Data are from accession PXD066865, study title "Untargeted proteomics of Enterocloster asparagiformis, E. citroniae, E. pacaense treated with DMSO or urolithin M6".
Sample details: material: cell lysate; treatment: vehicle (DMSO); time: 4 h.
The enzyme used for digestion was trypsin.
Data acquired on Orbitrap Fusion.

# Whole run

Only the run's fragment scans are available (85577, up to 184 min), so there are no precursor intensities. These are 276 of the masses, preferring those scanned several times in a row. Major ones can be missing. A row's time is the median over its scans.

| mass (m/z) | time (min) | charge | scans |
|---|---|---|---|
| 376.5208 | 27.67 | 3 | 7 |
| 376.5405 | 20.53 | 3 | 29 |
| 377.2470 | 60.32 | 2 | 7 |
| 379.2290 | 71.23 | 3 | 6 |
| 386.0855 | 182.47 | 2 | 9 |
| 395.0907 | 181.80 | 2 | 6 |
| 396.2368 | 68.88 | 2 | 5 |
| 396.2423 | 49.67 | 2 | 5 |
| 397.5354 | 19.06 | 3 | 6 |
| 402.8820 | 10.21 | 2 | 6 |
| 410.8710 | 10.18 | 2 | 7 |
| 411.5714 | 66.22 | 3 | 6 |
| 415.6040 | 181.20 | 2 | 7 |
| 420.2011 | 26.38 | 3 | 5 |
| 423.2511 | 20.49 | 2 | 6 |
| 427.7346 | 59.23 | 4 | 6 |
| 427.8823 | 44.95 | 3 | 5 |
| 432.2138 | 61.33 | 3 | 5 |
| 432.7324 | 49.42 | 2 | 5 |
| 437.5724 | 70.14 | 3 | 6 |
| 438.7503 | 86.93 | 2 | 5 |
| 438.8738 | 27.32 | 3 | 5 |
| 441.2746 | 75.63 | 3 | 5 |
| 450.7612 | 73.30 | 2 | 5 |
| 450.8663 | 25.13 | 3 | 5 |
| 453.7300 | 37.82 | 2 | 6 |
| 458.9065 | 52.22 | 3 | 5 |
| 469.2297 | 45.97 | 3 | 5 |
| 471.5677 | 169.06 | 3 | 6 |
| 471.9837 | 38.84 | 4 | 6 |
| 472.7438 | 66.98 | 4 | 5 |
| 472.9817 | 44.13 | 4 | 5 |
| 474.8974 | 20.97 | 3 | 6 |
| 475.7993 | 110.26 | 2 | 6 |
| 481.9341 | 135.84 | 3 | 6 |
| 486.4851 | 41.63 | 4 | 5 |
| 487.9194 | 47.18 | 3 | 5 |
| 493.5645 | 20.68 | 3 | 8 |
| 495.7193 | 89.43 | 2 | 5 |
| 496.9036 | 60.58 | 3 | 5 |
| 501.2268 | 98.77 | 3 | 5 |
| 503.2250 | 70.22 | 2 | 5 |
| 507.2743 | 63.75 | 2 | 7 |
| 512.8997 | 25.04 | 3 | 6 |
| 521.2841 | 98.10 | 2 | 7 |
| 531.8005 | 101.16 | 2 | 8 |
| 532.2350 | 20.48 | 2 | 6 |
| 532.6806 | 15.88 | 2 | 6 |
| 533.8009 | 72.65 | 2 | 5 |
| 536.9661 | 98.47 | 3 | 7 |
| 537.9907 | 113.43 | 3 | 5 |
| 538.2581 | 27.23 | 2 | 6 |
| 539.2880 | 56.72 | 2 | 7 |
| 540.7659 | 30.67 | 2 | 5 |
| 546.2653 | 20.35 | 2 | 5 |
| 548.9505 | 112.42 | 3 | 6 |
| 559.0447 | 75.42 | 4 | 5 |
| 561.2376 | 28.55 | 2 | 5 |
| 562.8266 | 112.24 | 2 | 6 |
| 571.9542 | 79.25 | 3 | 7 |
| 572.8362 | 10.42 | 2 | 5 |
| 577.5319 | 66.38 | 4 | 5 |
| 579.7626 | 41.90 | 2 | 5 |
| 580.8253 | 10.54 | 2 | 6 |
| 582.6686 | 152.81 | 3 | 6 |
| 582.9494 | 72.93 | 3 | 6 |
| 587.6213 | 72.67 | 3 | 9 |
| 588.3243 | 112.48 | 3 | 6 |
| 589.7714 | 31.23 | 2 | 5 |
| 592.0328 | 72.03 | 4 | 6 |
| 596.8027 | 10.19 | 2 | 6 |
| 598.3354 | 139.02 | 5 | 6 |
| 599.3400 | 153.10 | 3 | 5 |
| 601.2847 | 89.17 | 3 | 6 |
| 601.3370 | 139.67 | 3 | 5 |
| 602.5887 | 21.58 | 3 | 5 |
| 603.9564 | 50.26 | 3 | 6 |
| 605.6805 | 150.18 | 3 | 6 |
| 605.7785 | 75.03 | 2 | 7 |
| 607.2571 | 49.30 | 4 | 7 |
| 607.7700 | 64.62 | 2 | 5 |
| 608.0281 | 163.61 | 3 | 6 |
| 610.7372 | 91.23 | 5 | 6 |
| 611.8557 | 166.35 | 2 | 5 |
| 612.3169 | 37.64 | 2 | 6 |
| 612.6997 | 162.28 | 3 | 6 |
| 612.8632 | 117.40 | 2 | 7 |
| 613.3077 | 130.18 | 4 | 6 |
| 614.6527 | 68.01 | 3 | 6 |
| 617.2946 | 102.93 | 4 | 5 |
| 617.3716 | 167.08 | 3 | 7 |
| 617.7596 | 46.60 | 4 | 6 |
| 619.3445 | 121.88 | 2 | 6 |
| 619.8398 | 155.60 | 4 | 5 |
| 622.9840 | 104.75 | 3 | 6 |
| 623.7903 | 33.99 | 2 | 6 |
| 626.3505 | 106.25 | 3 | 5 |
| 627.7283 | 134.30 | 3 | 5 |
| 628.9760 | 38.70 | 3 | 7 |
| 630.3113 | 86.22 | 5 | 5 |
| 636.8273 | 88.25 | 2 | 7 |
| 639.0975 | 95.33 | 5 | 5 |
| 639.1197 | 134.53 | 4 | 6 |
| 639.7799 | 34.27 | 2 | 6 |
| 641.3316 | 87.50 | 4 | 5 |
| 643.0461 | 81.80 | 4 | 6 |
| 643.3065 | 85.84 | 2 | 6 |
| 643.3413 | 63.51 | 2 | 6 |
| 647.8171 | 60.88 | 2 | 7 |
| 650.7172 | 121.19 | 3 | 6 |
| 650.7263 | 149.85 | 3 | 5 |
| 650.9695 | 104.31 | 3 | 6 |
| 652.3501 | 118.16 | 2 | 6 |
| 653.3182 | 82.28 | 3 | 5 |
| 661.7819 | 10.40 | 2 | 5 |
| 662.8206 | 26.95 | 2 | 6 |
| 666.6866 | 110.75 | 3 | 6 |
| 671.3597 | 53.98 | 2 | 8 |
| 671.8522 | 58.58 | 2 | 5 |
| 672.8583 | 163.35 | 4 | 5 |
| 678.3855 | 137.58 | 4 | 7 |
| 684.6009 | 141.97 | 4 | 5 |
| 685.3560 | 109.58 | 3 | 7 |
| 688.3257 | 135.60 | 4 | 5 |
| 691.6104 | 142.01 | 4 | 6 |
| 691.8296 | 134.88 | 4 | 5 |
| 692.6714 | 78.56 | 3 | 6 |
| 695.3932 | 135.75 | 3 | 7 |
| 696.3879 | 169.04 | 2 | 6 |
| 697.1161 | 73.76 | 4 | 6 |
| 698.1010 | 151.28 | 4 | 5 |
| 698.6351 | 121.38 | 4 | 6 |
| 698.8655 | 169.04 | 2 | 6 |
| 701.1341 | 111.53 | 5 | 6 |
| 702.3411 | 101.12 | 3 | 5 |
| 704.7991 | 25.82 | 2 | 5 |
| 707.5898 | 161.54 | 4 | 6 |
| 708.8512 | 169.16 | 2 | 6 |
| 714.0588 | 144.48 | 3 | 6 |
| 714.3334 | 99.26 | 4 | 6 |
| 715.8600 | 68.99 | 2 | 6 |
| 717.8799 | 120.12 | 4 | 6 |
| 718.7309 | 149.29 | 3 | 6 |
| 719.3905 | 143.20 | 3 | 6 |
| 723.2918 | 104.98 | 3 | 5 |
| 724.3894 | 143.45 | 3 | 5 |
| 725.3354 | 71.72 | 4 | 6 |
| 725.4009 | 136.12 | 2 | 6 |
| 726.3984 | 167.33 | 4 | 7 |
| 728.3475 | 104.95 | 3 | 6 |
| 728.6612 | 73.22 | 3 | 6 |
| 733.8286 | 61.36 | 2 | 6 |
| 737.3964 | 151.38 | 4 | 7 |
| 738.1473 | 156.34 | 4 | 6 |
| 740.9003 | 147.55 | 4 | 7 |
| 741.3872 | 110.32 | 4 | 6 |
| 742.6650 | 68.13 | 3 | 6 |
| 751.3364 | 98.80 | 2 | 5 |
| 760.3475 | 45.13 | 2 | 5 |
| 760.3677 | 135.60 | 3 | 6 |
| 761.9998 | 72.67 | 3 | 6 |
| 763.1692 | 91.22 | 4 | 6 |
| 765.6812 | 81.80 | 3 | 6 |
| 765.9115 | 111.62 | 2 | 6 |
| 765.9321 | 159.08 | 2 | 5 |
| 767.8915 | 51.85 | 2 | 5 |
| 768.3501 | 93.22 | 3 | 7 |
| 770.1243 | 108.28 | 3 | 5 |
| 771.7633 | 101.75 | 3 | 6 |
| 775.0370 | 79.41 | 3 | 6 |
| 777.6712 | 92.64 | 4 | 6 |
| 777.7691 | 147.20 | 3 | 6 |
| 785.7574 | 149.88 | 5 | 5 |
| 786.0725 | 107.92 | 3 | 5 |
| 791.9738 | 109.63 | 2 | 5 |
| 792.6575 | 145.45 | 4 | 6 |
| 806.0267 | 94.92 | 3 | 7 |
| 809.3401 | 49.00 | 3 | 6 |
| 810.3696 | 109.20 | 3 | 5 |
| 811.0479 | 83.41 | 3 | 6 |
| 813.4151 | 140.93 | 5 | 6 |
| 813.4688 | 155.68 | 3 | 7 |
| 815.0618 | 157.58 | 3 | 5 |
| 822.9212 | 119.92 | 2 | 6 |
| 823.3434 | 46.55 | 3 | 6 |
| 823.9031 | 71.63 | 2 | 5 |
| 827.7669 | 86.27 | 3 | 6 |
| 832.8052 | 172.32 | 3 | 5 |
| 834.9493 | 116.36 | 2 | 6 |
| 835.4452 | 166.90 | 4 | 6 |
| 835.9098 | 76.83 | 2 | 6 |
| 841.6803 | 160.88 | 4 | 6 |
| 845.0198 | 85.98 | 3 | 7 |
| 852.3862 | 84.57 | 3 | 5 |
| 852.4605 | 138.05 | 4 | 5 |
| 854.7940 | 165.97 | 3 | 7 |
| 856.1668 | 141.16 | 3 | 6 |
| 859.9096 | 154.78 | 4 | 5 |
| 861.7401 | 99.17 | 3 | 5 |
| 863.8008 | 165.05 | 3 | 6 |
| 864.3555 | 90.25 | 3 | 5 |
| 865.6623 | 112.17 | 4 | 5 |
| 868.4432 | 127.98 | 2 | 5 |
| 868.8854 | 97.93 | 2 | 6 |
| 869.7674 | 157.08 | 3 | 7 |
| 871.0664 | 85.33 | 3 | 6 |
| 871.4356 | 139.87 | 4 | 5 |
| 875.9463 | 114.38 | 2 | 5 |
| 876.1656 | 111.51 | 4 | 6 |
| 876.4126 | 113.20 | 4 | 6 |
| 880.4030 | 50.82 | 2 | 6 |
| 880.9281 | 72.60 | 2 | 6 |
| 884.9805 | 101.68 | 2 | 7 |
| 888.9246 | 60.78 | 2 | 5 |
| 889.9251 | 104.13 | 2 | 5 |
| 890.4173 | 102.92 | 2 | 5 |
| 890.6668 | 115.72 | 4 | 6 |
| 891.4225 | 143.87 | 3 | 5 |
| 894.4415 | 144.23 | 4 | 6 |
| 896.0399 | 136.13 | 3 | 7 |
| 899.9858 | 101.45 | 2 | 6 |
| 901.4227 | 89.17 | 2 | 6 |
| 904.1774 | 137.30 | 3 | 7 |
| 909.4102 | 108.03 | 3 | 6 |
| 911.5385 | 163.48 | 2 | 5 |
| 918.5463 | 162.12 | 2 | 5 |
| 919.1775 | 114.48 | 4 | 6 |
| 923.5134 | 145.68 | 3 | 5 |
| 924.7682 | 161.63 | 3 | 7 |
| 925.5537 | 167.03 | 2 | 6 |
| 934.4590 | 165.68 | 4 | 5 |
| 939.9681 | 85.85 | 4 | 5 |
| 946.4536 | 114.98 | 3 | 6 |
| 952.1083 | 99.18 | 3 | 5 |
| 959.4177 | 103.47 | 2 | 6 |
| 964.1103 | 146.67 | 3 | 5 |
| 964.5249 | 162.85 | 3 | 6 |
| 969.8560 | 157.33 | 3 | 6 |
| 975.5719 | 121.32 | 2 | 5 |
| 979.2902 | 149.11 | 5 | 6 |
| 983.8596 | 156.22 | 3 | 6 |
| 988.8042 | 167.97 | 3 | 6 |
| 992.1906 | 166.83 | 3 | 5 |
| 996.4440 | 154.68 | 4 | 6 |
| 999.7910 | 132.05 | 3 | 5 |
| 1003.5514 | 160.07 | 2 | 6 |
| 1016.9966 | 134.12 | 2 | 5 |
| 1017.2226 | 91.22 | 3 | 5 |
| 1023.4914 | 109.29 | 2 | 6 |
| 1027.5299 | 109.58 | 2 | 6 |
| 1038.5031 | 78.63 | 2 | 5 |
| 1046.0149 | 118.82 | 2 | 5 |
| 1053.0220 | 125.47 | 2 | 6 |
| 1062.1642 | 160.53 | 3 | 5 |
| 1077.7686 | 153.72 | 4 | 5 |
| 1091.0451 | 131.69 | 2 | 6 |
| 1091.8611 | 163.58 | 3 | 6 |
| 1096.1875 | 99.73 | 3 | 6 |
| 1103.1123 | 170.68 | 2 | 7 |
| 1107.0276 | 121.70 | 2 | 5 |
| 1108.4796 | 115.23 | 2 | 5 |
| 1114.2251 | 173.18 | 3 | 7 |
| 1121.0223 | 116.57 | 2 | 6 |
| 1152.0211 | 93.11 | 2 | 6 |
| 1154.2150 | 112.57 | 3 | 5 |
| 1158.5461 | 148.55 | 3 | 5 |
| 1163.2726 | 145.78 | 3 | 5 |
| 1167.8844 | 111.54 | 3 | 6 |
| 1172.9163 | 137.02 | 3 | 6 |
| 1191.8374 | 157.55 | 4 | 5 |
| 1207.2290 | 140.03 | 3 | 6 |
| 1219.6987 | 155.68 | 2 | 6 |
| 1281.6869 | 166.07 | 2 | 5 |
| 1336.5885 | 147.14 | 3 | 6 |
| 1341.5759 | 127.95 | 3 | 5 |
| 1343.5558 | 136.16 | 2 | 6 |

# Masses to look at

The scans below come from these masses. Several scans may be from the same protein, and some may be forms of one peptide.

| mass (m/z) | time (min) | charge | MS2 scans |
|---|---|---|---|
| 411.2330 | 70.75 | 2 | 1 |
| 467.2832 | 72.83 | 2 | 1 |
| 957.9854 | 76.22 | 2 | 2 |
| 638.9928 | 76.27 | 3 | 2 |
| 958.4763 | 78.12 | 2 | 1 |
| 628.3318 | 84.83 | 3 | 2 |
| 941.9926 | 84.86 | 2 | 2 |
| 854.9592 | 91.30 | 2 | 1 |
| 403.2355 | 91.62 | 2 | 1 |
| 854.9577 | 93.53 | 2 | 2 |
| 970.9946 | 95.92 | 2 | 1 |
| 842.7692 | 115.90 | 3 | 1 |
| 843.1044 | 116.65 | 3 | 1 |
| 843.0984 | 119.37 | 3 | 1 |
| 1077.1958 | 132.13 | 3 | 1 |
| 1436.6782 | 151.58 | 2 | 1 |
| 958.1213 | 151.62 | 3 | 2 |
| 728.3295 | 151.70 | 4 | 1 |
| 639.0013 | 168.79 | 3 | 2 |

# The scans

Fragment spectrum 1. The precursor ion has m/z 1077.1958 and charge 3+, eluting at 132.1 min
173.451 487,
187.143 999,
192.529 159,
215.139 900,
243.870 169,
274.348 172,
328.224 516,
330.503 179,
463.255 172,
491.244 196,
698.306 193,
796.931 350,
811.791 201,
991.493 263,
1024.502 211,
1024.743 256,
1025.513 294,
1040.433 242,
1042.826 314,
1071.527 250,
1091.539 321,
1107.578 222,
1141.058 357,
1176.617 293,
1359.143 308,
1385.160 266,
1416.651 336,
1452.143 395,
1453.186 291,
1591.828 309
Assignments: no assignments
Candidate sequences: not identified

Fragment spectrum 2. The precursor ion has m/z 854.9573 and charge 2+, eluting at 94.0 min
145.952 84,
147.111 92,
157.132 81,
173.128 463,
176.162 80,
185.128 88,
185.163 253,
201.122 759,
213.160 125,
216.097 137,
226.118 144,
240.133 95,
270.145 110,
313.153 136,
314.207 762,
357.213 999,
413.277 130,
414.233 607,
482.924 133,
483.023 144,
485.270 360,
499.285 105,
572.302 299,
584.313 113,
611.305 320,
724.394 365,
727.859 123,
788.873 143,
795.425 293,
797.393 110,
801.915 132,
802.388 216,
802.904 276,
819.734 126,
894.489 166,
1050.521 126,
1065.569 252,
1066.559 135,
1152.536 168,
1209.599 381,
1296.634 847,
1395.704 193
Assignments: 147.111 y1, 611.305 y5, 724.394 y6, 795.425 y7, 894.489 y8, 1065.569 y10, 1209.599 y12, 1296.634 y13, 1395.704 y14, 201.122 b2, 314.207 b3, 413.277 b4, 173.128 a2, 157.132 int(AI-28), 185.128 int(AI), 185.163 int(VL-28), 213.160 int(VL), 357.213 int(LVSG)
Candidate sequences:
- TVLVSGSGNVAIYATEK (high)
From: Glutamate dehydrogenase (ABID13_005335, A0A3E2V723, Enterocloster citroniae)

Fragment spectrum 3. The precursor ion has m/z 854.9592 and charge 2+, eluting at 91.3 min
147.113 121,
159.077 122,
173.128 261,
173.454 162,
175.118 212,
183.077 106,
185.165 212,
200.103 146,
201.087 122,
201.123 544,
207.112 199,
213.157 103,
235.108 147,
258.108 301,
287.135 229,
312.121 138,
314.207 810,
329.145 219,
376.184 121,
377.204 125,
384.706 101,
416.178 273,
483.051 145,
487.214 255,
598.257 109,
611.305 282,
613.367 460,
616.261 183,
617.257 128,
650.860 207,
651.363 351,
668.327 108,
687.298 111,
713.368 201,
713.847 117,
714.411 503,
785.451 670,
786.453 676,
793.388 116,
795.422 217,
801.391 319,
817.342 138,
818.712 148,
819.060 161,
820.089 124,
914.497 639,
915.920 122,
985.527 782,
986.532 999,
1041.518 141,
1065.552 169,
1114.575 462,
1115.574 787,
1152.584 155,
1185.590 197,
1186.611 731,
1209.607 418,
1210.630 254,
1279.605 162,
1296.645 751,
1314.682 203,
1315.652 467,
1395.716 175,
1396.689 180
Same precursor as scan 2, but 3 min earlier. Recurring here: that scan's b3, y1, y5, y7, y10, y12, y13 and y14.
Assignments: 147.113 y1, 377.204 y3, 611.305 y5, 795.422 y7, 1065.552 y10, 1152.584 y11, 1209.607 y12, 1296.645 y13, 1395.716 y14, 201.123 b2, 314.207 b3, 914.497 b10, 985.527 b11, 1279.605 y13-17, 173.128 a2
Candidate sequences:
- TVLVSGSGNVAIYATEK (high)
From: Glutamate dehydrogenase (ABID13_005335, A0A3E2V723, Enterocloster citroniae)

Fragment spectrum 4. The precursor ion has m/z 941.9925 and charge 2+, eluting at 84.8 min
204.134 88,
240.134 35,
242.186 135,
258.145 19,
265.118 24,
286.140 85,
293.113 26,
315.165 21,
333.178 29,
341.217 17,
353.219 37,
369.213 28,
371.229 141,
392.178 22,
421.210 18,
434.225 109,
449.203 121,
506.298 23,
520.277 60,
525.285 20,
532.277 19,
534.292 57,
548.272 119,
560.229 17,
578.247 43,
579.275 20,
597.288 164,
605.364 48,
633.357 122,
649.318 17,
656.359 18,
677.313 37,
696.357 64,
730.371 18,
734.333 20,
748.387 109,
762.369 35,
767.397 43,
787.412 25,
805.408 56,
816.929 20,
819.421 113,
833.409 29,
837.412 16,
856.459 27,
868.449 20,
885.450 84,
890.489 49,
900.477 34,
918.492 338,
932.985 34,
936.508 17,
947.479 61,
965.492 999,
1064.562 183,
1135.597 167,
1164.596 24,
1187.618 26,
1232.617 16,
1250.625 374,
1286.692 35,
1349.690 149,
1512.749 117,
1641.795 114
Assignments: 204.134 y2, 333.178 y3, 434.225 y4, 597.288 y5, 696.357 y6, 767.397 y7, 868.449 y8, 965.492 y9, 1064.562 y10, 1135.597 y11, 1250.625 y12, 1349.690 y13, 1512.749 y14, 1641.795 y15, 885.450 y16^2, 242.186 b2, 371.229 b3, 534.292 b4, 633.357 b5, 748.387 b6, 819.421 b7, 918.492 b8, 1187.618 b11, 1286.692 b12, 315.165 y3-18, 579.275 y5-18, 947.479 y9-18, 1232.617 y12-18, 353.219 b3-18, 730.371 b6-18, 900.477 b8-18, 506.298 a4, 605.364 a5, 932.985 precursor-18^2, 240.134 int(KE-18), 258.145 int(KE), 265.118 int(YT), 286.140 int(VDA), 293.113 int(EY), 369.213 int(AVPT), 392.178 int(EYV), 421.210 int(KEY), 449.203 int(YVDA), 520.277 int(KEYV), 532.277 int(PTAVY)
Candidate sequences:
- IKEYVDAVPTAVYTEGK (high)
From: Glutamate dehydrogenase (ABID13_005335, A0A3E2V723, Enterocloster citroniae)

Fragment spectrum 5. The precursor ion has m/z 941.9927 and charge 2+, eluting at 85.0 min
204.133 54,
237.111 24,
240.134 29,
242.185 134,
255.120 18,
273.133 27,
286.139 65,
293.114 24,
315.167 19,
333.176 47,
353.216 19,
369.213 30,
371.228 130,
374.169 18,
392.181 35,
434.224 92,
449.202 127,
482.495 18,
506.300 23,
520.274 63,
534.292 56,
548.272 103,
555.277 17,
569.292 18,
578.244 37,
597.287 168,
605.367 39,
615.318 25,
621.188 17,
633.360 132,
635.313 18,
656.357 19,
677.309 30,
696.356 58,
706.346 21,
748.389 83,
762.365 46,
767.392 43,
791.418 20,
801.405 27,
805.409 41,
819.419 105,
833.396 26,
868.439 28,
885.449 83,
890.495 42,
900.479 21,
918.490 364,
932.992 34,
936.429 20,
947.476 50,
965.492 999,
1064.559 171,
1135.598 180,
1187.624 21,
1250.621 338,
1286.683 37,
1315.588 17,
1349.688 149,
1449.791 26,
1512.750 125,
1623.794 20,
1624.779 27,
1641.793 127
The same precursor as scan 4 and at about the same time. Shared peaks include that scan's y9, y10, y11, y12, y13, y14, y15 and y16^2.
Assignments: 204.133 y2, 333.176 y3, 434.224 y4, 597.287 y5, 696.356 y6, 767.392 y7, 868.439 y8, 965.492 y9, 1064.559 y10, 1135.598 y11, 1250.621 y12, 1349.688 y13, 1512.750 y14, 1641.793 y15, 885.449 y16^2, 242.185 b2, 371.228 b3, 534.292 b4, 633.360 b5, 748.389 b6, 819.419 b7, 918.490 b8, 1187.624 b11, 1286.683 b12, 315.167 y3-18, 947.476 y9-18, 1623.794 y15-18, 1624.779 y15-17, 353.216 b3-18, 801.405 b7-18, 900.479 b8-18, 605.367 a5, 890.495 a8, 932.992 precursor-18^2, 286.139 int(VDA), 293.114 int(EY), 369.213 int(AVPT), 374.169 int(EYV-18), 392.181 int(EYV), 449.202 int(YVDA), 520.274 int(KEYV)
Candidate sequences:
- IKEYVDAVPTAVYTEGK (high)
From: Glutamate dehydrogenase (ABID13_005335, A0A3E2V723, Enterocloster citroniae)

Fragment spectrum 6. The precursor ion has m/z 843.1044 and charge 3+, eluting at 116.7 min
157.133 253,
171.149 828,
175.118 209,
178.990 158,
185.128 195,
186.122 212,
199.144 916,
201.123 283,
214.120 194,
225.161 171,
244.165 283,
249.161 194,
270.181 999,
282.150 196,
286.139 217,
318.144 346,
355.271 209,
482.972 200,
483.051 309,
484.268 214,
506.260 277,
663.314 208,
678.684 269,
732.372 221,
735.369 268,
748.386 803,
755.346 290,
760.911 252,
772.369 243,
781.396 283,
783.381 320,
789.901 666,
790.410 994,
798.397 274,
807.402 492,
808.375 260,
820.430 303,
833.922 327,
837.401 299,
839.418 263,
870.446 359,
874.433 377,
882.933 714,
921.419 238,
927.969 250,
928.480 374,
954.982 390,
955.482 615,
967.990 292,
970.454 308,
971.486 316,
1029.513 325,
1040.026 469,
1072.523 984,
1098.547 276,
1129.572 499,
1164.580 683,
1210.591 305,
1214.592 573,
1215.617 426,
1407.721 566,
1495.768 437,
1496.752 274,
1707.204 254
Assignments: 1407.721 y12, 760.911 y13^2, 927.969 y16^2, 971.486 y17^2, 1072.523 y19^2, 1164.580 y21^2, 199.144 b2, 270.181 b3, 970.454 b18^2, 833.922 y14-17^2, 171.149 a2, 286.139 int(DGI), 355.271 int(IKL)
Candidate sequences:
- VVALSDSNGYIYDEDGIKLDIVK with an M+1 precursor (fairly high)
From: Glutamate dehydrogenase (ABID13_005335, A0A3E2V723, Enterocloster citroniae)

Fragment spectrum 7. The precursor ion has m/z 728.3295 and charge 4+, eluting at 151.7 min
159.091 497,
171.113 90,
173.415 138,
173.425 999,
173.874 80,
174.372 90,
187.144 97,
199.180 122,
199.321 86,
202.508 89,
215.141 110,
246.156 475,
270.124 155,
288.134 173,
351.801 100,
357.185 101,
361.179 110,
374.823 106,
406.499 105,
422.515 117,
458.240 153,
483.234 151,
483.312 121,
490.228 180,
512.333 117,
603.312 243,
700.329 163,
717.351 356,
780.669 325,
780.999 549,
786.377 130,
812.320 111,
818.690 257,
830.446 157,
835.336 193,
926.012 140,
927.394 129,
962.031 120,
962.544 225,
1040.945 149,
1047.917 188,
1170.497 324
Assignments: 246.156 y2, 361.179 y3, 490.228 y4, 603.312 y5, 717.351 y6, 830.446 y7, 835.336 y14^2, 927.394 y16^2, 1170.497 y20^2, 171.113 b2, 357.185 b3, 458.240 b4, 700.329 y6-17, 159.091 imm W
Candidate sequences:
- GIWTIPC(cm)DIALPC(cm)ATQNELNLEDAR + a calcium ion in place of two protons (+37.947 Da) (site open) (low)
From: Glutamate dehydrogenase (ABID13_005335, A0A3E2V723, Enterocloster citroniae), if the peptide is right

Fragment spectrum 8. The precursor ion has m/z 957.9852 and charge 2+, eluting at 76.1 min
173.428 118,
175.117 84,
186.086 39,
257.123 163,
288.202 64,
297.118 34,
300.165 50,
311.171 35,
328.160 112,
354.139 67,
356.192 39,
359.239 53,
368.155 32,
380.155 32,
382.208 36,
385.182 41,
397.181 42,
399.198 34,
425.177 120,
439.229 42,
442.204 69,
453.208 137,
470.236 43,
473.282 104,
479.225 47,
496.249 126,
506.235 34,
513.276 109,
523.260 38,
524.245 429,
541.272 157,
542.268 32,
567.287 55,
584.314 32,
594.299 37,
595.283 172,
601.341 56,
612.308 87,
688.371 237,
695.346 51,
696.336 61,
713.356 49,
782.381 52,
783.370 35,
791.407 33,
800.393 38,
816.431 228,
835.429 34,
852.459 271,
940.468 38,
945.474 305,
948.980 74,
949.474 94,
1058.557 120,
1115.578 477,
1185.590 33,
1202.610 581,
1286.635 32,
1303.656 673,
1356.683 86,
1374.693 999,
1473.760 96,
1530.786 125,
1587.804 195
Assignments: 175.117 y1, 288.202 y2, 359.239 y3, 473.282 y4, 601.341 y5, 688.371 y6, 816.431 y7, 945.474 y8, 1058.557 y9, 1115.578 y10, 1202.610 y11, 1303.656 y12, 1374.693 y13, 1473.760 y14, 1530.786 y15, 1587.804 y16, 257.123 b3, 328.160 b4, 385.182 b5, 442.204 b6, 541.272 b7, 612.308 b8, 713.356 b9, 800.393 b10, 584.314 y5-17, 1185.590 y11-17, 1286.635 y12-17, 1356.683 y13-18, 368.155 b5-17, 425.177 b6-17, 523.260 b7-18, 524.245 b7-17, 594.299 b8-18, 595.283 b8-17, 695.346 b9-18, 782.381 b10-18, 300.165 a4, 513.276 a7, 948.980 precursor-18^2, 949.474 precursor-17^2, 186.086 int(AN)
Candidate sequences:
- AANAGGVATSGLEQSQNALR (high)
From: Glutamate dehydrogenase (ABID13_005335, A0A3E2V723, Enterocloster citroniae)

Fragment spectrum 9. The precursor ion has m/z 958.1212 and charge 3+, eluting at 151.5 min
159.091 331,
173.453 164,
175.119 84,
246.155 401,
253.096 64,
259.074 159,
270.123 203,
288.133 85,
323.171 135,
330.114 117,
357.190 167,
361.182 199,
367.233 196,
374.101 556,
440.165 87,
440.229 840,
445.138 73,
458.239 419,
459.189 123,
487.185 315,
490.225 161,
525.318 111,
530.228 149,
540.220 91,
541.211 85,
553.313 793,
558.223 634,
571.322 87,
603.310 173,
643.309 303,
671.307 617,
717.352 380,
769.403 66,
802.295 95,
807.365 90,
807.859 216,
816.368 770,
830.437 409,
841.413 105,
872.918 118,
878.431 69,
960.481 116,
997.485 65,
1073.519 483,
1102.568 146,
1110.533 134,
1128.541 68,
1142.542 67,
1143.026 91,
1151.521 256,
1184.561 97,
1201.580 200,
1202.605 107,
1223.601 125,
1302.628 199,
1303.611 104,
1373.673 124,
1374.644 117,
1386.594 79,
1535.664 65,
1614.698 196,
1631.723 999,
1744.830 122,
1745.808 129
Assignments: 175.119 y1, 246.155 y2, 361.182 y3, 490.225 y4, 603.310 y5, 717.352 y6, 830.437 y7, 1073.519 y9, 1201.580 y10, 1302.628 y11, 1373.673 y12, 1631.723 y14, 816.368 y14^2, 1744.830 y15, 872.918 y15^2, 1151.521 y20^2, 357.190 b3, 458.239 b4, 571.322 b5, 1128.541 b10, 1184.561 y10-17, 643.309 y11-17^2, 1614.698 y14-17, 807.365 y14-18^2, 807.859 y14-17^2, 440.229 b4-18, 553.313 b5-18, 1110.533 b10-18, 1223.601 b11-18, 259.074 int(PC[+58.0055]), 270.123 int(WT-18), 288.133 int(WT), 330.114 int(PC[+58.0055]A), 374.101 int(PC[+58.0055]D), 487.185 int(IPC[+58.0055]D), 558.223 int(PC[+58.0055]DIA), 671.307 int(PC[+58.0055]DIAL), 159.091 imm W
Candidate sequences:
- GIWTIPC[+58.0055]DIALPC[+58.0055]ATQNELNLEDAR (fairly high)
From: Glutamate dehydrogenase (ABID13_005335, A0A3E2V723, Enterocloster citroniae)

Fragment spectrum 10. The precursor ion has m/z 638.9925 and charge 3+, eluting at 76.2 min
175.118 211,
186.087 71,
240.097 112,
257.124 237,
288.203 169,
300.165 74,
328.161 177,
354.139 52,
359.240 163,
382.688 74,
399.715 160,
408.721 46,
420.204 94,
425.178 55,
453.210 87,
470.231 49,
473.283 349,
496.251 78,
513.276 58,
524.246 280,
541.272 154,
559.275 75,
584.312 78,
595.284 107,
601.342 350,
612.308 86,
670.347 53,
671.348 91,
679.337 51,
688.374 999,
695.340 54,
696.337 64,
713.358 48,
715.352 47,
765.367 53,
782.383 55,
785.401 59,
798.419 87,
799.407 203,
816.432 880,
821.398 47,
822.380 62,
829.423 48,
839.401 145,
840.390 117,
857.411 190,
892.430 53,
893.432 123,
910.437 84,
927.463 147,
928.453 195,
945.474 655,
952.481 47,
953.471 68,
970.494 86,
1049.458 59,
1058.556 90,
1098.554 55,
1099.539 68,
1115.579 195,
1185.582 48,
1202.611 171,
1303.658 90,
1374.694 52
The same neutral mass as scan 8, at another charge and at about the same time. Recurring here: scan 8's y6, y7, y8, y9, y10, y11, y12 and y13.
Assignments: 175.118 y1, 288.203 y2, 359.240 y3, 473.283 y4, 601.342 y5, 688.374 y6, 816.432 y7, 408.721 y7^2, 945.474 y8, 1058.556 y9, 1115.579 y10, 1202.611 y11, 1303.658 y12, 1374.694 y13, 257.124 b3, 328.161 b4, 541.272 b7, 612.308 b8, 713.358 b9, 857.411 b11, 970.494 b12, 1099.539 b13, 584.312 y5-17, 671.348 y6-17, 798.419 y7-18, 799.407 y7-17, 399.715 y7-18^2, 927.463 y8-18, 928.453 y8-17, 1098.554 y10-17, 1185.582 y11-17, 679.337 y13-17^2, 785.401 y16-18^2, 240.097 b3-17, 425.178 b6-17, 524.246 b7-17, 595.284 b8-17, 695.340 b9-18, 782.383 b10-18, 839.401 b11-18, 840.390 b11-17, 952.481 b12-18, 953.471 b12-17, 300.165 a4, 513.276 a7, 186.087 int(AN)
Candidate sequences:
- AANAGGVATSGLEQSQNALR (high)
From: Glutamate dehydrogenase (ABID13_005335, A0A3E2V723, Enterocloster citroniae)

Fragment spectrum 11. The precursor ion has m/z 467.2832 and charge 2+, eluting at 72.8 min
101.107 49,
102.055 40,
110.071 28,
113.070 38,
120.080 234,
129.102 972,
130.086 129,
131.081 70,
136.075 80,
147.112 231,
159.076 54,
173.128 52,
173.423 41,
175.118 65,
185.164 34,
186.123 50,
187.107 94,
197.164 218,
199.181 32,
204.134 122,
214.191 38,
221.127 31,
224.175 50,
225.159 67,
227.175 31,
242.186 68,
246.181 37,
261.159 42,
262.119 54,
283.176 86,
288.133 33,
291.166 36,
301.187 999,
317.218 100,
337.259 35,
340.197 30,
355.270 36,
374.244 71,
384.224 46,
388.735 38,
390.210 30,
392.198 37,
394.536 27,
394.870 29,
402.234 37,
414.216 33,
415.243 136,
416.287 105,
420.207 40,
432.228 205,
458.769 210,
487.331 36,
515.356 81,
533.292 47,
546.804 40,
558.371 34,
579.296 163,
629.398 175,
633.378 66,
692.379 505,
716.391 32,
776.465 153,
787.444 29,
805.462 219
Assignments: 147.112 y1, 204.134 y2, 301.187 y3, 432.228 y4, 579.296 y5, 692.379 y6, 805.462 y7, 242.186 b2, 355.270 b3, 633.378 b5, 129.102 y1-18, 130.086 y1-17, 186.123 y2-18, 187.107 y2-17, 283.176 y3-18, 414.216 y4-18, 224.175 b2-18, 225.159 b2-17, 337.259 b3-18, 101.107 a1, 214.191 a2, 458.769 precursor-17^2, 199.181 int(IL-28), 227.175 int(IL), 261.159 int(LF), 374.244 int(ILF), 392.198 int(LFM), 120.080 imm F
Candidate sequences:
- KILFMPGK (high)
From: Glutamate dehydrogenase (ABID13_005335, A0A3E2V723, Enterocloster citroniae)
Probably mixed in: GTFNVVAVK/2 at m/z 467.77, with 159.076 b2, 246.181 y2, 317.218 y3, 416.287 y4, 515.356 y5, 629.398 y6, 776.465 y7

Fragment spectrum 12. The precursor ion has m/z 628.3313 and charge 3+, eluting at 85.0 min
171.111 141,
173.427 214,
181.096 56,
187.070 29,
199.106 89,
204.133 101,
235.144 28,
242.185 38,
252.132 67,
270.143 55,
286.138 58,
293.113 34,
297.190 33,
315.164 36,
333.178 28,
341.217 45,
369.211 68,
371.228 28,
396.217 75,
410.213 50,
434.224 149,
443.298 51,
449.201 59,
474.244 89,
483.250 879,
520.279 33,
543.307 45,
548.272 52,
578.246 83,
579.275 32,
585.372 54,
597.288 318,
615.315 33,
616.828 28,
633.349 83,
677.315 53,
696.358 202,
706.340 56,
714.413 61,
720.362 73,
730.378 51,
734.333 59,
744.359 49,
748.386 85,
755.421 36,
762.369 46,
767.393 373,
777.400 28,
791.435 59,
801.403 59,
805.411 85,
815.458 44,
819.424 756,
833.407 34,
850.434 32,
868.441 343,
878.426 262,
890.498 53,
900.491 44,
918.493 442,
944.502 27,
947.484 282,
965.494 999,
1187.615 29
The same neutral mass as scan 5, in a different charge state and at about the same time. Shared peaks include scan 5's y2, y3, y4, y5, y6, y7, y8 and y9.
Assignments: 204.133 y2, 333.178 y3, 434.224 y4, 597.288 y5, 696.358 y6, 767.393 y7, 868.441 y8, 965.494 y9, 483.250 y9^2, 242.185 b2, 371.228 b3, 748.386 b6, 819.424 b7, 410.213 b7^2, 918.493 b8, 315.164 y3-18, 579.275 y5-18, 850.434 y8-18, 947.484 y9-18, 474.244 y9-18^2, 730.378 b6-18, 900.491 b8-18, 890.498 a8, 171.111 int(AV), 181.096 int(PT-18), 187.070 int(DA), 199.106 int(PT), 252.132 int(PTA-18), 270.143 int(PTA), 286.138 int(VDA), 293.113 int(EY), 369.211 int(AVPT), 449.201 int(YVDA), 520.279 int(KEYV)
Candidate sequences:
- IKEYVDAVPTAVYTEGK (high)
From: Glutamate dehydrogenase (ABID13_005335, A0A3E2V723, Enterocloster citroniae)

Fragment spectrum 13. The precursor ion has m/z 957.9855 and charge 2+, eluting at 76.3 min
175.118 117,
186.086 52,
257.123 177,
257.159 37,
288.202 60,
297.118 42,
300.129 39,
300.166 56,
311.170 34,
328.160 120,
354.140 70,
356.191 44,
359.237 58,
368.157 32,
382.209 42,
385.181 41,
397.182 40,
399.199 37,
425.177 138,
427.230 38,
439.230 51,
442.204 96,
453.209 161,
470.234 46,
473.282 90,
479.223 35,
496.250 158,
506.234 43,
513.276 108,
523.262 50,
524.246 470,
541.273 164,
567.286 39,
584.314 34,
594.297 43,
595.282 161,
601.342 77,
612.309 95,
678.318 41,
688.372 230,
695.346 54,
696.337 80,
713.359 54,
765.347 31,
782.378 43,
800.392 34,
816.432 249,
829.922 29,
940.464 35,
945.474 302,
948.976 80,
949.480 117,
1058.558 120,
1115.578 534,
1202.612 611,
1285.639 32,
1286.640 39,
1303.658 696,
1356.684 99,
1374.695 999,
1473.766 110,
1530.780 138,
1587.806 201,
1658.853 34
The same precursor as scan 8 and at about the same time. Shared peaks include scan 8's y9, y10, y11, y12, y13, y14, y15 and y16.
Assignments: 175.118 y1, 288.202 y2, 359.237 y3, 473.282 y4, 601.342 y5, 688.372 y6, 816.432 y7, 945.474 y8, 1058.558 y9, 1115.578 y10, 1202.612 y11, 1303.658 y12, 1374.695 y13, 1473.766 y14, 1530.780 y15, 1587.806 y16, 1658.853 y17, 829.922 y17^2, 257.123 b3, 328.160 b4, 385.181 b5, 442.204 b6, 541.273 b7, 612.309 b8, 713.359 b9, 800.392 b10, 584.314 y5-17, 1285.639 y12-18, 1286.640 y12-17, 1356.684 y13-18, 368.157 b5-17, 425.177 b6-17, 523.262 b7-18, 524.246 b7-17, 594.297 b8-18, 595.282 b8-17, 695.346 b9-18, 696.337 b9-17, 782.378 b10-18, 300.166 a4, 513.276 a7, 948.976 precursor-18^2, 949.480 precursor-17^2, 186.086 int(AN), 300.129 int(NAGG), 427.230 int(QNAL)
Candidate sequences:
- AANAGGVATSGLEQSQNALR (high)
From: Glutamate dehydrogenase (ABID13_005335, A0A3E2V723, Enterocloster citroniae)

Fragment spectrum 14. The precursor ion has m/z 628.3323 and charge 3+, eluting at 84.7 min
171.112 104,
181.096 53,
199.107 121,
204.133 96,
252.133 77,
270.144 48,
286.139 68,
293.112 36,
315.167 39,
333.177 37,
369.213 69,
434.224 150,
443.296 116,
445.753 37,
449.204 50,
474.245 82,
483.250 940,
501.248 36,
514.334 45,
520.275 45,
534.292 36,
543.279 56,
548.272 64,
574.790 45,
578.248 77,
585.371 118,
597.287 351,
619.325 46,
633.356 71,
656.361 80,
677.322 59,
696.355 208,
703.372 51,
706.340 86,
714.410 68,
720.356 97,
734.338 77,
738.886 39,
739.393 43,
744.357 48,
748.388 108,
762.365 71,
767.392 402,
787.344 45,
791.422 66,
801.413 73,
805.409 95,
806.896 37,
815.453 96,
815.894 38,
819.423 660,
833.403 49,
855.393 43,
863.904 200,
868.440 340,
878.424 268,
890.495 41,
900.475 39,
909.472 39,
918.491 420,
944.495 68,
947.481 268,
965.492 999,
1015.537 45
The same precursor as scan 12 and at about the same time. Recurring here: scan 12's y3, y4, y5, y6, y7, y8, y9 and y9^2.
Assignments: 204.133 y2, 333.177 y3, 434.224 y4, 597.287 y5, 696.355 y6, 767.392 y7, 868.440 y8, 965.492 y9, 483.250 y9^2, 534.292 b4, 633.356 b5, 748.388 b6, 819.423 b7, 918.491 b8, 1015.537 b9, 315.167 y3-18, 947.481 y9-18, 474.245 y9-18^2, 801.413 b7-18, 900.475 b8-18, 890.495 a8, 171.112 int(AV), 181.096 int(PT-18), 199.107 int(PT), 252.133 int(PTA-18), 270.144 int(PTA), 286.139 int(VDA), 293.112 int(EY), 369.213 int(AVPT), 449.204 int(YVDA), 520.275 int(KEYV)
Candidate sequences:
- IKEYVDAVPTAVYTEGK (high)
From: Glutamate dehydrogenase (ABID13_005335, A0A3E2V723, Enterocloster citroniae)

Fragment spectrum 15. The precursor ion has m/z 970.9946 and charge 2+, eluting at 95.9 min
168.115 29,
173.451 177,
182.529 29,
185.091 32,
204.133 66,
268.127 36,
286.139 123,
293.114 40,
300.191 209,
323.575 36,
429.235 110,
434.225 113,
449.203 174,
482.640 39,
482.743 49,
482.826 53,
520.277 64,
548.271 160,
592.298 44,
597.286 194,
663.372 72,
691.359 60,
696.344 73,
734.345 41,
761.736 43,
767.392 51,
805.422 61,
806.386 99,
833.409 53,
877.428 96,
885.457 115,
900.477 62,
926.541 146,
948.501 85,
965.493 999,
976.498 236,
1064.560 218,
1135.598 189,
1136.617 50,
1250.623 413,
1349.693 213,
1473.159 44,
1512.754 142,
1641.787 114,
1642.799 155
Against scan 14, the neutral mass is about 58.00 Da heavier. Shared peaks include that scan's y2, y4, y5, y7 and y9. Moved by the same mass: that scan's b4 to 592.298, b5 to 691.359, b6 to 806.386, b7 to 877.428, b8 to 976.498.
Assignments: 204.133 y2, 434.225 y4, 597.286 y5, 767.392 y7, 965.493 y9, 1064.560 y10, 1135.598 y11, 1250.623 y12, 1349.693 y13, 1512.754 y14, 1641.787 y15, 300.191 b2, 429.235 b3, 592.298 b4, 691.359 b5, 806.386 b6, 877.428 b7, 976.498 b8, 663.372 a5, 948.501 a8, 286.139 int(VDA), 293.114 int(EY), 449.203 int(YVDA), 1642.799 y15 isotope
Candidate sequences:
- IK(cm)EYVDAVPTAVYTEGK (medium)
From: Glutamate dehydrogenase (ABID13_005335, A0A3E2V723, Enterocloster citroniae), if the peptide is right

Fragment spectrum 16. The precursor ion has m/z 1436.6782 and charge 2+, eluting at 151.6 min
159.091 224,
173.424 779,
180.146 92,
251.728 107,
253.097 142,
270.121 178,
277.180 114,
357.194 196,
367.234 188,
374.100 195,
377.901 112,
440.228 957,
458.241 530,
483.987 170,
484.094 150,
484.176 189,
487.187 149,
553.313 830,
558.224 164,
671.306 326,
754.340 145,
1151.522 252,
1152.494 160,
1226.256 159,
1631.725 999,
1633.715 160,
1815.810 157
Same neutral mass as scan 9, at another charge and at about the same time. Recurring here: scan 9's b3, b4, y14 and y20^2.
Assignments: 1631.725 y14, 1151.522 y20^2, 357.194 b3, 458.241 b4, 440.228 b4-18, 553.313 b5-18, 374.100 int(PC[+58.0055]D), 487.187 int(IPC[+58.0055]D), 558.224 int(PC[+58.0055]DIA), 671.306 int(PC[+58.0055]DIAL), 159.091 imm W
Candidate sequences:
- GIWTIPC[+58.0055]DIALPC[+58.0055]ATQNELNLEDAR (low)
From: Glutamate dehydrogenase (ABID13_005335, A0A3E2V723, Enterocloster citroniae), if the peptide is right

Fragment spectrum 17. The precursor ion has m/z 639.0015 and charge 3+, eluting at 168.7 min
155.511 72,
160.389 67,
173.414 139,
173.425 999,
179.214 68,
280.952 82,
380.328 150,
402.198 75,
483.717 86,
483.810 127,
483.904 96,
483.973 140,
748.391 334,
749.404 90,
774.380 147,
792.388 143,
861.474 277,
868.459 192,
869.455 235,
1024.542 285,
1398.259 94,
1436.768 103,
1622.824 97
Assignments: 748.391 y6, 861.474 y7, 1024.542 y8, 402.198 b4, 792.388 b8, 774.380 b8-18
Candidate sequences:
- TQATGYGLVYILDEMLK (fairly high)
From: Glutamate dehydrogenase (ABID13_005335, A0A3E2V723, Enterocloster citroniae)

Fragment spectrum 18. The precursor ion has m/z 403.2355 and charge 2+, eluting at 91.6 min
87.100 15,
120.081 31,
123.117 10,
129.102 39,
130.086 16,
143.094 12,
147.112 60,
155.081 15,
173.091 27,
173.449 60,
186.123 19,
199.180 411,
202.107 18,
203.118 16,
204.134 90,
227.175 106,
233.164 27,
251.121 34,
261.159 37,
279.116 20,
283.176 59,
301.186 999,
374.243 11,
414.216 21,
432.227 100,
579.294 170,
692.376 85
Compared with scan 11, the neutral mass is about 128.10 Da lighter. Shared peaks include that scan's y1, y2, y3, y4, y5 and y6. Shifted by that mass: scan 11's b3 to 227.175 (b2 here).
Assignments: 147.112 y1, 204.134 y2, 301.186 y3, 432.227 y4, 579.294 y5, 692.376 y6, 227.175 b2, 374.243 b3, 129.102 y1-18, 130.086 y1-17, 186.123 y2-18, 283.176 y3-18, 414.216 y4-18, 199.180 a2, 155.081 int(PG), 233.164 int(LF-28), 251.121 int(FM-28), 261.159 int(LF), 279.116 int(FM), 120.081 imm F
Candidate sequences:
- ILFMPGK (high)
From: Glutamate dehydrogenase (ABID13_005335, A0A3E2V723, Enterocloster citroniae)

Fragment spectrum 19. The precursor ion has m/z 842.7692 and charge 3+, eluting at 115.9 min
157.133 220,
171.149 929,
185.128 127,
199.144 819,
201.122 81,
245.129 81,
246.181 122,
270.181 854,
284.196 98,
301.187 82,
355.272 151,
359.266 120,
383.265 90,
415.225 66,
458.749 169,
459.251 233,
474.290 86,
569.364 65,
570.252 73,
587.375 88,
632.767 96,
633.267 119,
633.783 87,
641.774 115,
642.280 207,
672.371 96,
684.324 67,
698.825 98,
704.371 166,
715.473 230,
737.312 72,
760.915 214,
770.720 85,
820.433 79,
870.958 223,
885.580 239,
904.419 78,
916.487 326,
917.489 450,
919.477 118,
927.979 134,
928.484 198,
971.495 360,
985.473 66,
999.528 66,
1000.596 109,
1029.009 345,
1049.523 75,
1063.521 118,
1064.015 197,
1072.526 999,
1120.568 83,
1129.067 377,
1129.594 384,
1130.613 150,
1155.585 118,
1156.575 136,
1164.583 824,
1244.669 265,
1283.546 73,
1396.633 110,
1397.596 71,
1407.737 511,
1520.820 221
Assignments: 246.181 y2, 359.266 y3, 474.290 y4, 587.375 y5, 715.473 y6, 885.580 y8, 1000.596 y9, 1244.669 y11, 1407.737 y12, 704.371 y12^2, 1520.820 y13, 760.915 y13^2, 870.958 y15^2, 927.979 y16^2, 971.495 y17^2, 1029.009 y18^2, 1072.526 y19^2, 1129.067 y20^2, 1164.583 y21^2, 199.144 b2, 270.181 b3, 383.265 b4, 569.364 y5-18, 1063.521 y19-18^2, 1064.015 y19-17^2, 1155.585 y21-18^2, 171.149 a2, 355.272 a4, 157.133 int(AL-28), 185.128 int(AL), 201.122 int(LS), 284.196 int(VAL), 928.484 y16^2 isotope
Candidate sequences:
- VVALSDSNGYIYDEDGIKLDIVK (high)
From: Glutamate dehydrogenase (ABID13_005335, A0A3E2V723, Enterocloster citroniae)

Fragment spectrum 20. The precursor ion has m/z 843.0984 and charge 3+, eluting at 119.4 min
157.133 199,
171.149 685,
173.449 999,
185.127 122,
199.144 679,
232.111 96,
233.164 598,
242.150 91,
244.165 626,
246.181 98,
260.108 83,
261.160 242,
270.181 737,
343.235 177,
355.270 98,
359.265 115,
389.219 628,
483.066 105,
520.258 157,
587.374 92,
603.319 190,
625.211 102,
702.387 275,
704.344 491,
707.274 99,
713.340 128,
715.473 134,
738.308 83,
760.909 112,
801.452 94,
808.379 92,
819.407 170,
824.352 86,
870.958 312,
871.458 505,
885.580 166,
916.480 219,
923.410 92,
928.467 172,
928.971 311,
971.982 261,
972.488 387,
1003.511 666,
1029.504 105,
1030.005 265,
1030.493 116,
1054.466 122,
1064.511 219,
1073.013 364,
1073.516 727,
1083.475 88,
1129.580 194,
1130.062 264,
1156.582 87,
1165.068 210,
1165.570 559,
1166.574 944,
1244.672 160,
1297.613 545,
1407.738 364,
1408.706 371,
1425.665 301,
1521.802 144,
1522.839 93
Against scan 19, the neutral mass is about 0.99 Da heavier. Shared peaks include scan 19's y3, y5, y6, y8, y11, y12, y13^2 and y15^2. Shifted by that mass, divided by the ion's charge: that scan's y16^2 to 928.467, y17^2 to 971.982, y18^2 to 1029.504, y19^2 to 1073.013, y21^2 to 1165.068.
Assignments: 246.181 y2, 359.265 y3, 587.374 y5, 715.473 y6, 885.580 y8, 1244.672 y11, 1407.738 y12, 760.909 y13^2, 870.958 y15^2, 928.467 y16^2, 971.982 y17^2, 1029.504 y18^2, 1073.013 y19^2, 1165.068 y21^2, 199.144 b2, 270.181 b3, 1064.511 y19-17^2, 171.149 a2, 355.270 int(IKL), 871.458 y15^2 isotope, 928.971 y16^2 isotope, 972.488 y17^2 isotope, 1073.516 y19^2 isotope, 1165.570 y21^2 isotope
Candidate sequences:
- VVALSDSN(deam)GYIYDEDGIKLDIVK (fairly high)
From: Glutamate dehydrogenase (ABID13_005335, A0A3E2V723, Enterocloster citroniae)

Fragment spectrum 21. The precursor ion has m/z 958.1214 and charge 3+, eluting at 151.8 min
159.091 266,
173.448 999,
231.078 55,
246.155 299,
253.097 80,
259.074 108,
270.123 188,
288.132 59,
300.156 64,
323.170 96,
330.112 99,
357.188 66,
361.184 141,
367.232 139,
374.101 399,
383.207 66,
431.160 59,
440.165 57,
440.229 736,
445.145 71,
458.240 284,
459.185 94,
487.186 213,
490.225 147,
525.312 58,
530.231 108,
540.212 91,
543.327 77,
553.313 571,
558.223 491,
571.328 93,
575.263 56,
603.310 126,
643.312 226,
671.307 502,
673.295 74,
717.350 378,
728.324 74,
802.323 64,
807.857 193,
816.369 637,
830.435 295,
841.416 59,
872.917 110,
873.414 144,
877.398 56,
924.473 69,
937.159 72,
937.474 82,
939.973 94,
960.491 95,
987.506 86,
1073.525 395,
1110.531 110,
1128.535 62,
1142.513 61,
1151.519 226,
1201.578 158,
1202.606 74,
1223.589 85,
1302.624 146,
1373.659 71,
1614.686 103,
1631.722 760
The same precursor as scan 9 and at about the same time. The peaks in common include that scan's y9, y10, y11, y12, y14, y14^2, y15^2 and y20^2.
Assignments: 246.155 y2, 361.184 y3, 490.225 y4, 603.310 y5, 717.350 y6, 830.435 y7, 1073.525 y9, 1201.578 y10, 1302.624 y11, 1373.659 y12, 1631.722 y14, 816.369 y14^2, 872.917 y15^2, 1151.519 y20^2, 357.188 b3, 458.240 b4, 571.328 b5, 1128.535 b10, 643.312 y11-17^2, 1614.686 y14-17, 807.857 y14-17^2, 1142.513 y20-18^2, 440.229 b4-18, 553.313 b5-18, 1110.531 b10-18, 543.327 a5, 231.078 int(PC[+58.0055]-28), 259.074 int(PC[+58.0055]), 270.123 int(WT-18), 288.132 int(WT), 300.156 int(DIA), 330.112 int(PC[+58.0055]A), 374.101 int(PC[+58.0055]D), 431.160 int(PC[+58.0055]AT), 487.186 int(IPC[+58.0055]D), 558.223 int(PC[+58.0055]DIA), 671.307 int(PC[+58.0055]DIAL), 159.091 imm W, 873.414 y15^2 isotope
Candidate sequences:
- GIWTIPC[+58.0055]DIALPC[+58.0055]ATQNELNLEDAR (fairly high)
From: Glutamate dehydrogenase (ABID13_005335, A0A3E2V723, Enterocloster citroniae)

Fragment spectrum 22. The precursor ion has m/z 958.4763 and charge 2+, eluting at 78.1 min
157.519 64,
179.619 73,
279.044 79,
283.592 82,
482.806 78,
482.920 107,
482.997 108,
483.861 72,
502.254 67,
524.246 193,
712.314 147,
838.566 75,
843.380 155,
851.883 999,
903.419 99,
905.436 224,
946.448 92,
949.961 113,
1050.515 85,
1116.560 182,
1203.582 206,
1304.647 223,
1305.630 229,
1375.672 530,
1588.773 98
Compared with scan 13, the neutral mass is about 0.98 Da heavier. Shifted by that mass: that scan's y8 to 946.448, y10 to 1116.560, y11 to 1203.582, y12 to 1304.647, y13 to 1375.672.
Assignments: 946.448 y8, 1116.560 y10, 1203.582 y11, 1304.647 y12, 1375.672 y13, 1588.773 y16, 524.246 b7-17, 949.961 precursor-17^2
Candidate sequences:
- AANAGGVATSGLEQSQN(deam)ALR (medium)
- AANAGGVATSGLEQSQ(deam)NALR (very low)
- AANAGGVATSGLEQ(deam)SQNALR (very low)
Too few site-determining ions to place the modification firmly.
From: Glutamate dehydrogenase (ABID13_005335, A0A3E2V723, Enterocloster citroniae)

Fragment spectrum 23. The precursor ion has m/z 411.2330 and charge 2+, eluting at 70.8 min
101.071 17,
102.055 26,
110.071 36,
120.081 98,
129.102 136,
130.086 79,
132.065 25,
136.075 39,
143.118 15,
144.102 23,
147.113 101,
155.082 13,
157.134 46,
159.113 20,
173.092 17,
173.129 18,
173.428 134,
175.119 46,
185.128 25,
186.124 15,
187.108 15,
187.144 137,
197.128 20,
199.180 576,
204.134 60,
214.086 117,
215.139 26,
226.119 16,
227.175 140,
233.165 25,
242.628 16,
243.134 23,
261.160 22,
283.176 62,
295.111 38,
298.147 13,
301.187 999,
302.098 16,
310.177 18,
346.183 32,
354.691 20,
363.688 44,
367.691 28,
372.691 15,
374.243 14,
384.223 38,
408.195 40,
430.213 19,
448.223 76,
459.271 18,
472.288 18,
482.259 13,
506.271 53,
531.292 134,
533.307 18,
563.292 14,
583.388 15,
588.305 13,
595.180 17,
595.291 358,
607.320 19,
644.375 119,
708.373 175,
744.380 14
Against scan 18, the neutral mass is about 16.00 Da heavier. The peaks in common include scan 18's b2, b3, y1, y2 and y3. Shifted by that mass: that scan's y4 to 448.223, y5 to 595.291, y6 to 708.373.
Assignments: 147.113 y1, 204.134 y2, 301.187 y3, 448.223 y4, 595.291 y5, 298.147 y5^2, 708.373 y6, 354.691 y6^2, 227.175 b2, 374.243 b3, 129.102 y1-18, 130.086 y1-17, 186.124 y2-18, 187.108 y2-17, 283.176 y3-18, 384.223 y4-64, 430.213 y4-18, 531.292 y5-64, 644.375 y6-64, 199.180 a2, 155.082 int(PG), 233.165 int(LF-28), 261.160 int(LF), 295.111 int(FM(ox)), 408.195 int(LFM(ox)), 120.081 imm F
Candidate sequences:
- ILFM(ox)PGK (high)
From: Glutamate dehydrogenase (ABID13_005335, A0A3E2V723, Enterocloster citroniae)

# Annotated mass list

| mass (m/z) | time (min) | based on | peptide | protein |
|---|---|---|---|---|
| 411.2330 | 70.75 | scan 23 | ILFM(ox)PGK | Glutamate dehydrogenase (A0A3E2V723) |
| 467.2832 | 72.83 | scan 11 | KILFMPGK | Glutamate dehydrogenase (A0A3E2V723) |
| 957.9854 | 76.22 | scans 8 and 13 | AANAGGVATSGLEQSQNALR | Glutamate dehydrogenase (A0A3E2V723) |
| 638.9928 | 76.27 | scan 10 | AANAGGVATSGLEQSQNALR | Glutamate dehydrogenase (A0A3E2V723) |
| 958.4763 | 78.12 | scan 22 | AANAGGVATSGLEQSQN(deam)ALR (site uncertain) | Glutamate dehydrogenase (A0A3E2V723) |
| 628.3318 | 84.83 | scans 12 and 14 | IKEYVDAVPTAVYTEGK | Glutamate dehydrogenase (A0A3E2V723) |
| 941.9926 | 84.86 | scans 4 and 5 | IKEYVDAVPTAVYTEGK | Glutamate dehydrogenase (A0A3E2V723) |
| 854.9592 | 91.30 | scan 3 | TVLVSGSGNVAIYATEK | Glutamate dehydrogenase (A0A3E2V723) |
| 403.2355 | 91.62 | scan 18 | ILFMPGK | Glutamate dehydrogenase (A0A3E2V723) |
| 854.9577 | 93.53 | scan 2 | TVLVSGSGNVAIYATEK | Glutamate dehydrogenase (A0A3E2V723) |
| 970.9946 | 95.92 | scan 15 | IK(cm)EYVDAVPTAVYTEGK (uncertain) | Glutamate dehydrogenase (A0A3E2V723), if the peptide is right |
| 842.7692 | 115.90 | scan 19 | VVALSDSNGYIYDEDGIKLDIVK | Glutamate dehydrogenase (A0A3E2V723) |
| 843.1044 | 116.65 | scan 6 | VVALSDSNGYIYDEDGIKLDIVK with an M+1 precursor | Glutamate dehydrogenase (A0A3E2V723) |
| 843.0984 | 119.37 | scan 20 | VVALSDSN(deam)GYIYDEDGIKLDIVK | Glutamate dehydrogenase (A0A3E2V723) |
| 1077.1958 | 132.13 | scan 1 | unknown | - |
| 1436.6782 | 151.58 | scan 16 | GIWTIPC[+58.0055]DIALPC[+58.0055]ATQNELNLEDAR (uncertain) | Glutamate dehydrogenase (A0A3E2V723), if the peptide is right |
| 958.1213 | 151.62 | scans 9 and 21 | GIWTIPC[+58.0055]DIALPC[+58.0055]ATQNELNLEDAR | Glutamate dehydrogenase (A0A3E2V723) |
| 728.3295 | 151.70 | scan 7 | GIWTIPC(cm)DIALPC(cm)ATQNELNLEDAR with a calcium ion in place of two protons (+37.947 Da) (unlocalised) (only a guess) | Glutamate dehydrogenase (A0A3E2V723), if the peptide is right |
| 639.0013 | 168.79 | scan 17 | TQATGYGLVYILDEMLK | Glutamate dehydrogenase (A0A3E2V723) |

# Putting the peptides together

- Scans 2, 3, 4, 5, 6, 8, 9, 10, 11, 12, 13, 14, 17, 18, 19, 20, 21, 22 and 23: 8 peptides of Glutamate dehydrogenase (ABID13_005335, A0A3E2V723, Enterocloster citroniae). These scans cover residues 206-222, 232-248, 256-278, 288-329 and 359-386 of its 444 residues. Scans 7, 15 and 16 may belong here too.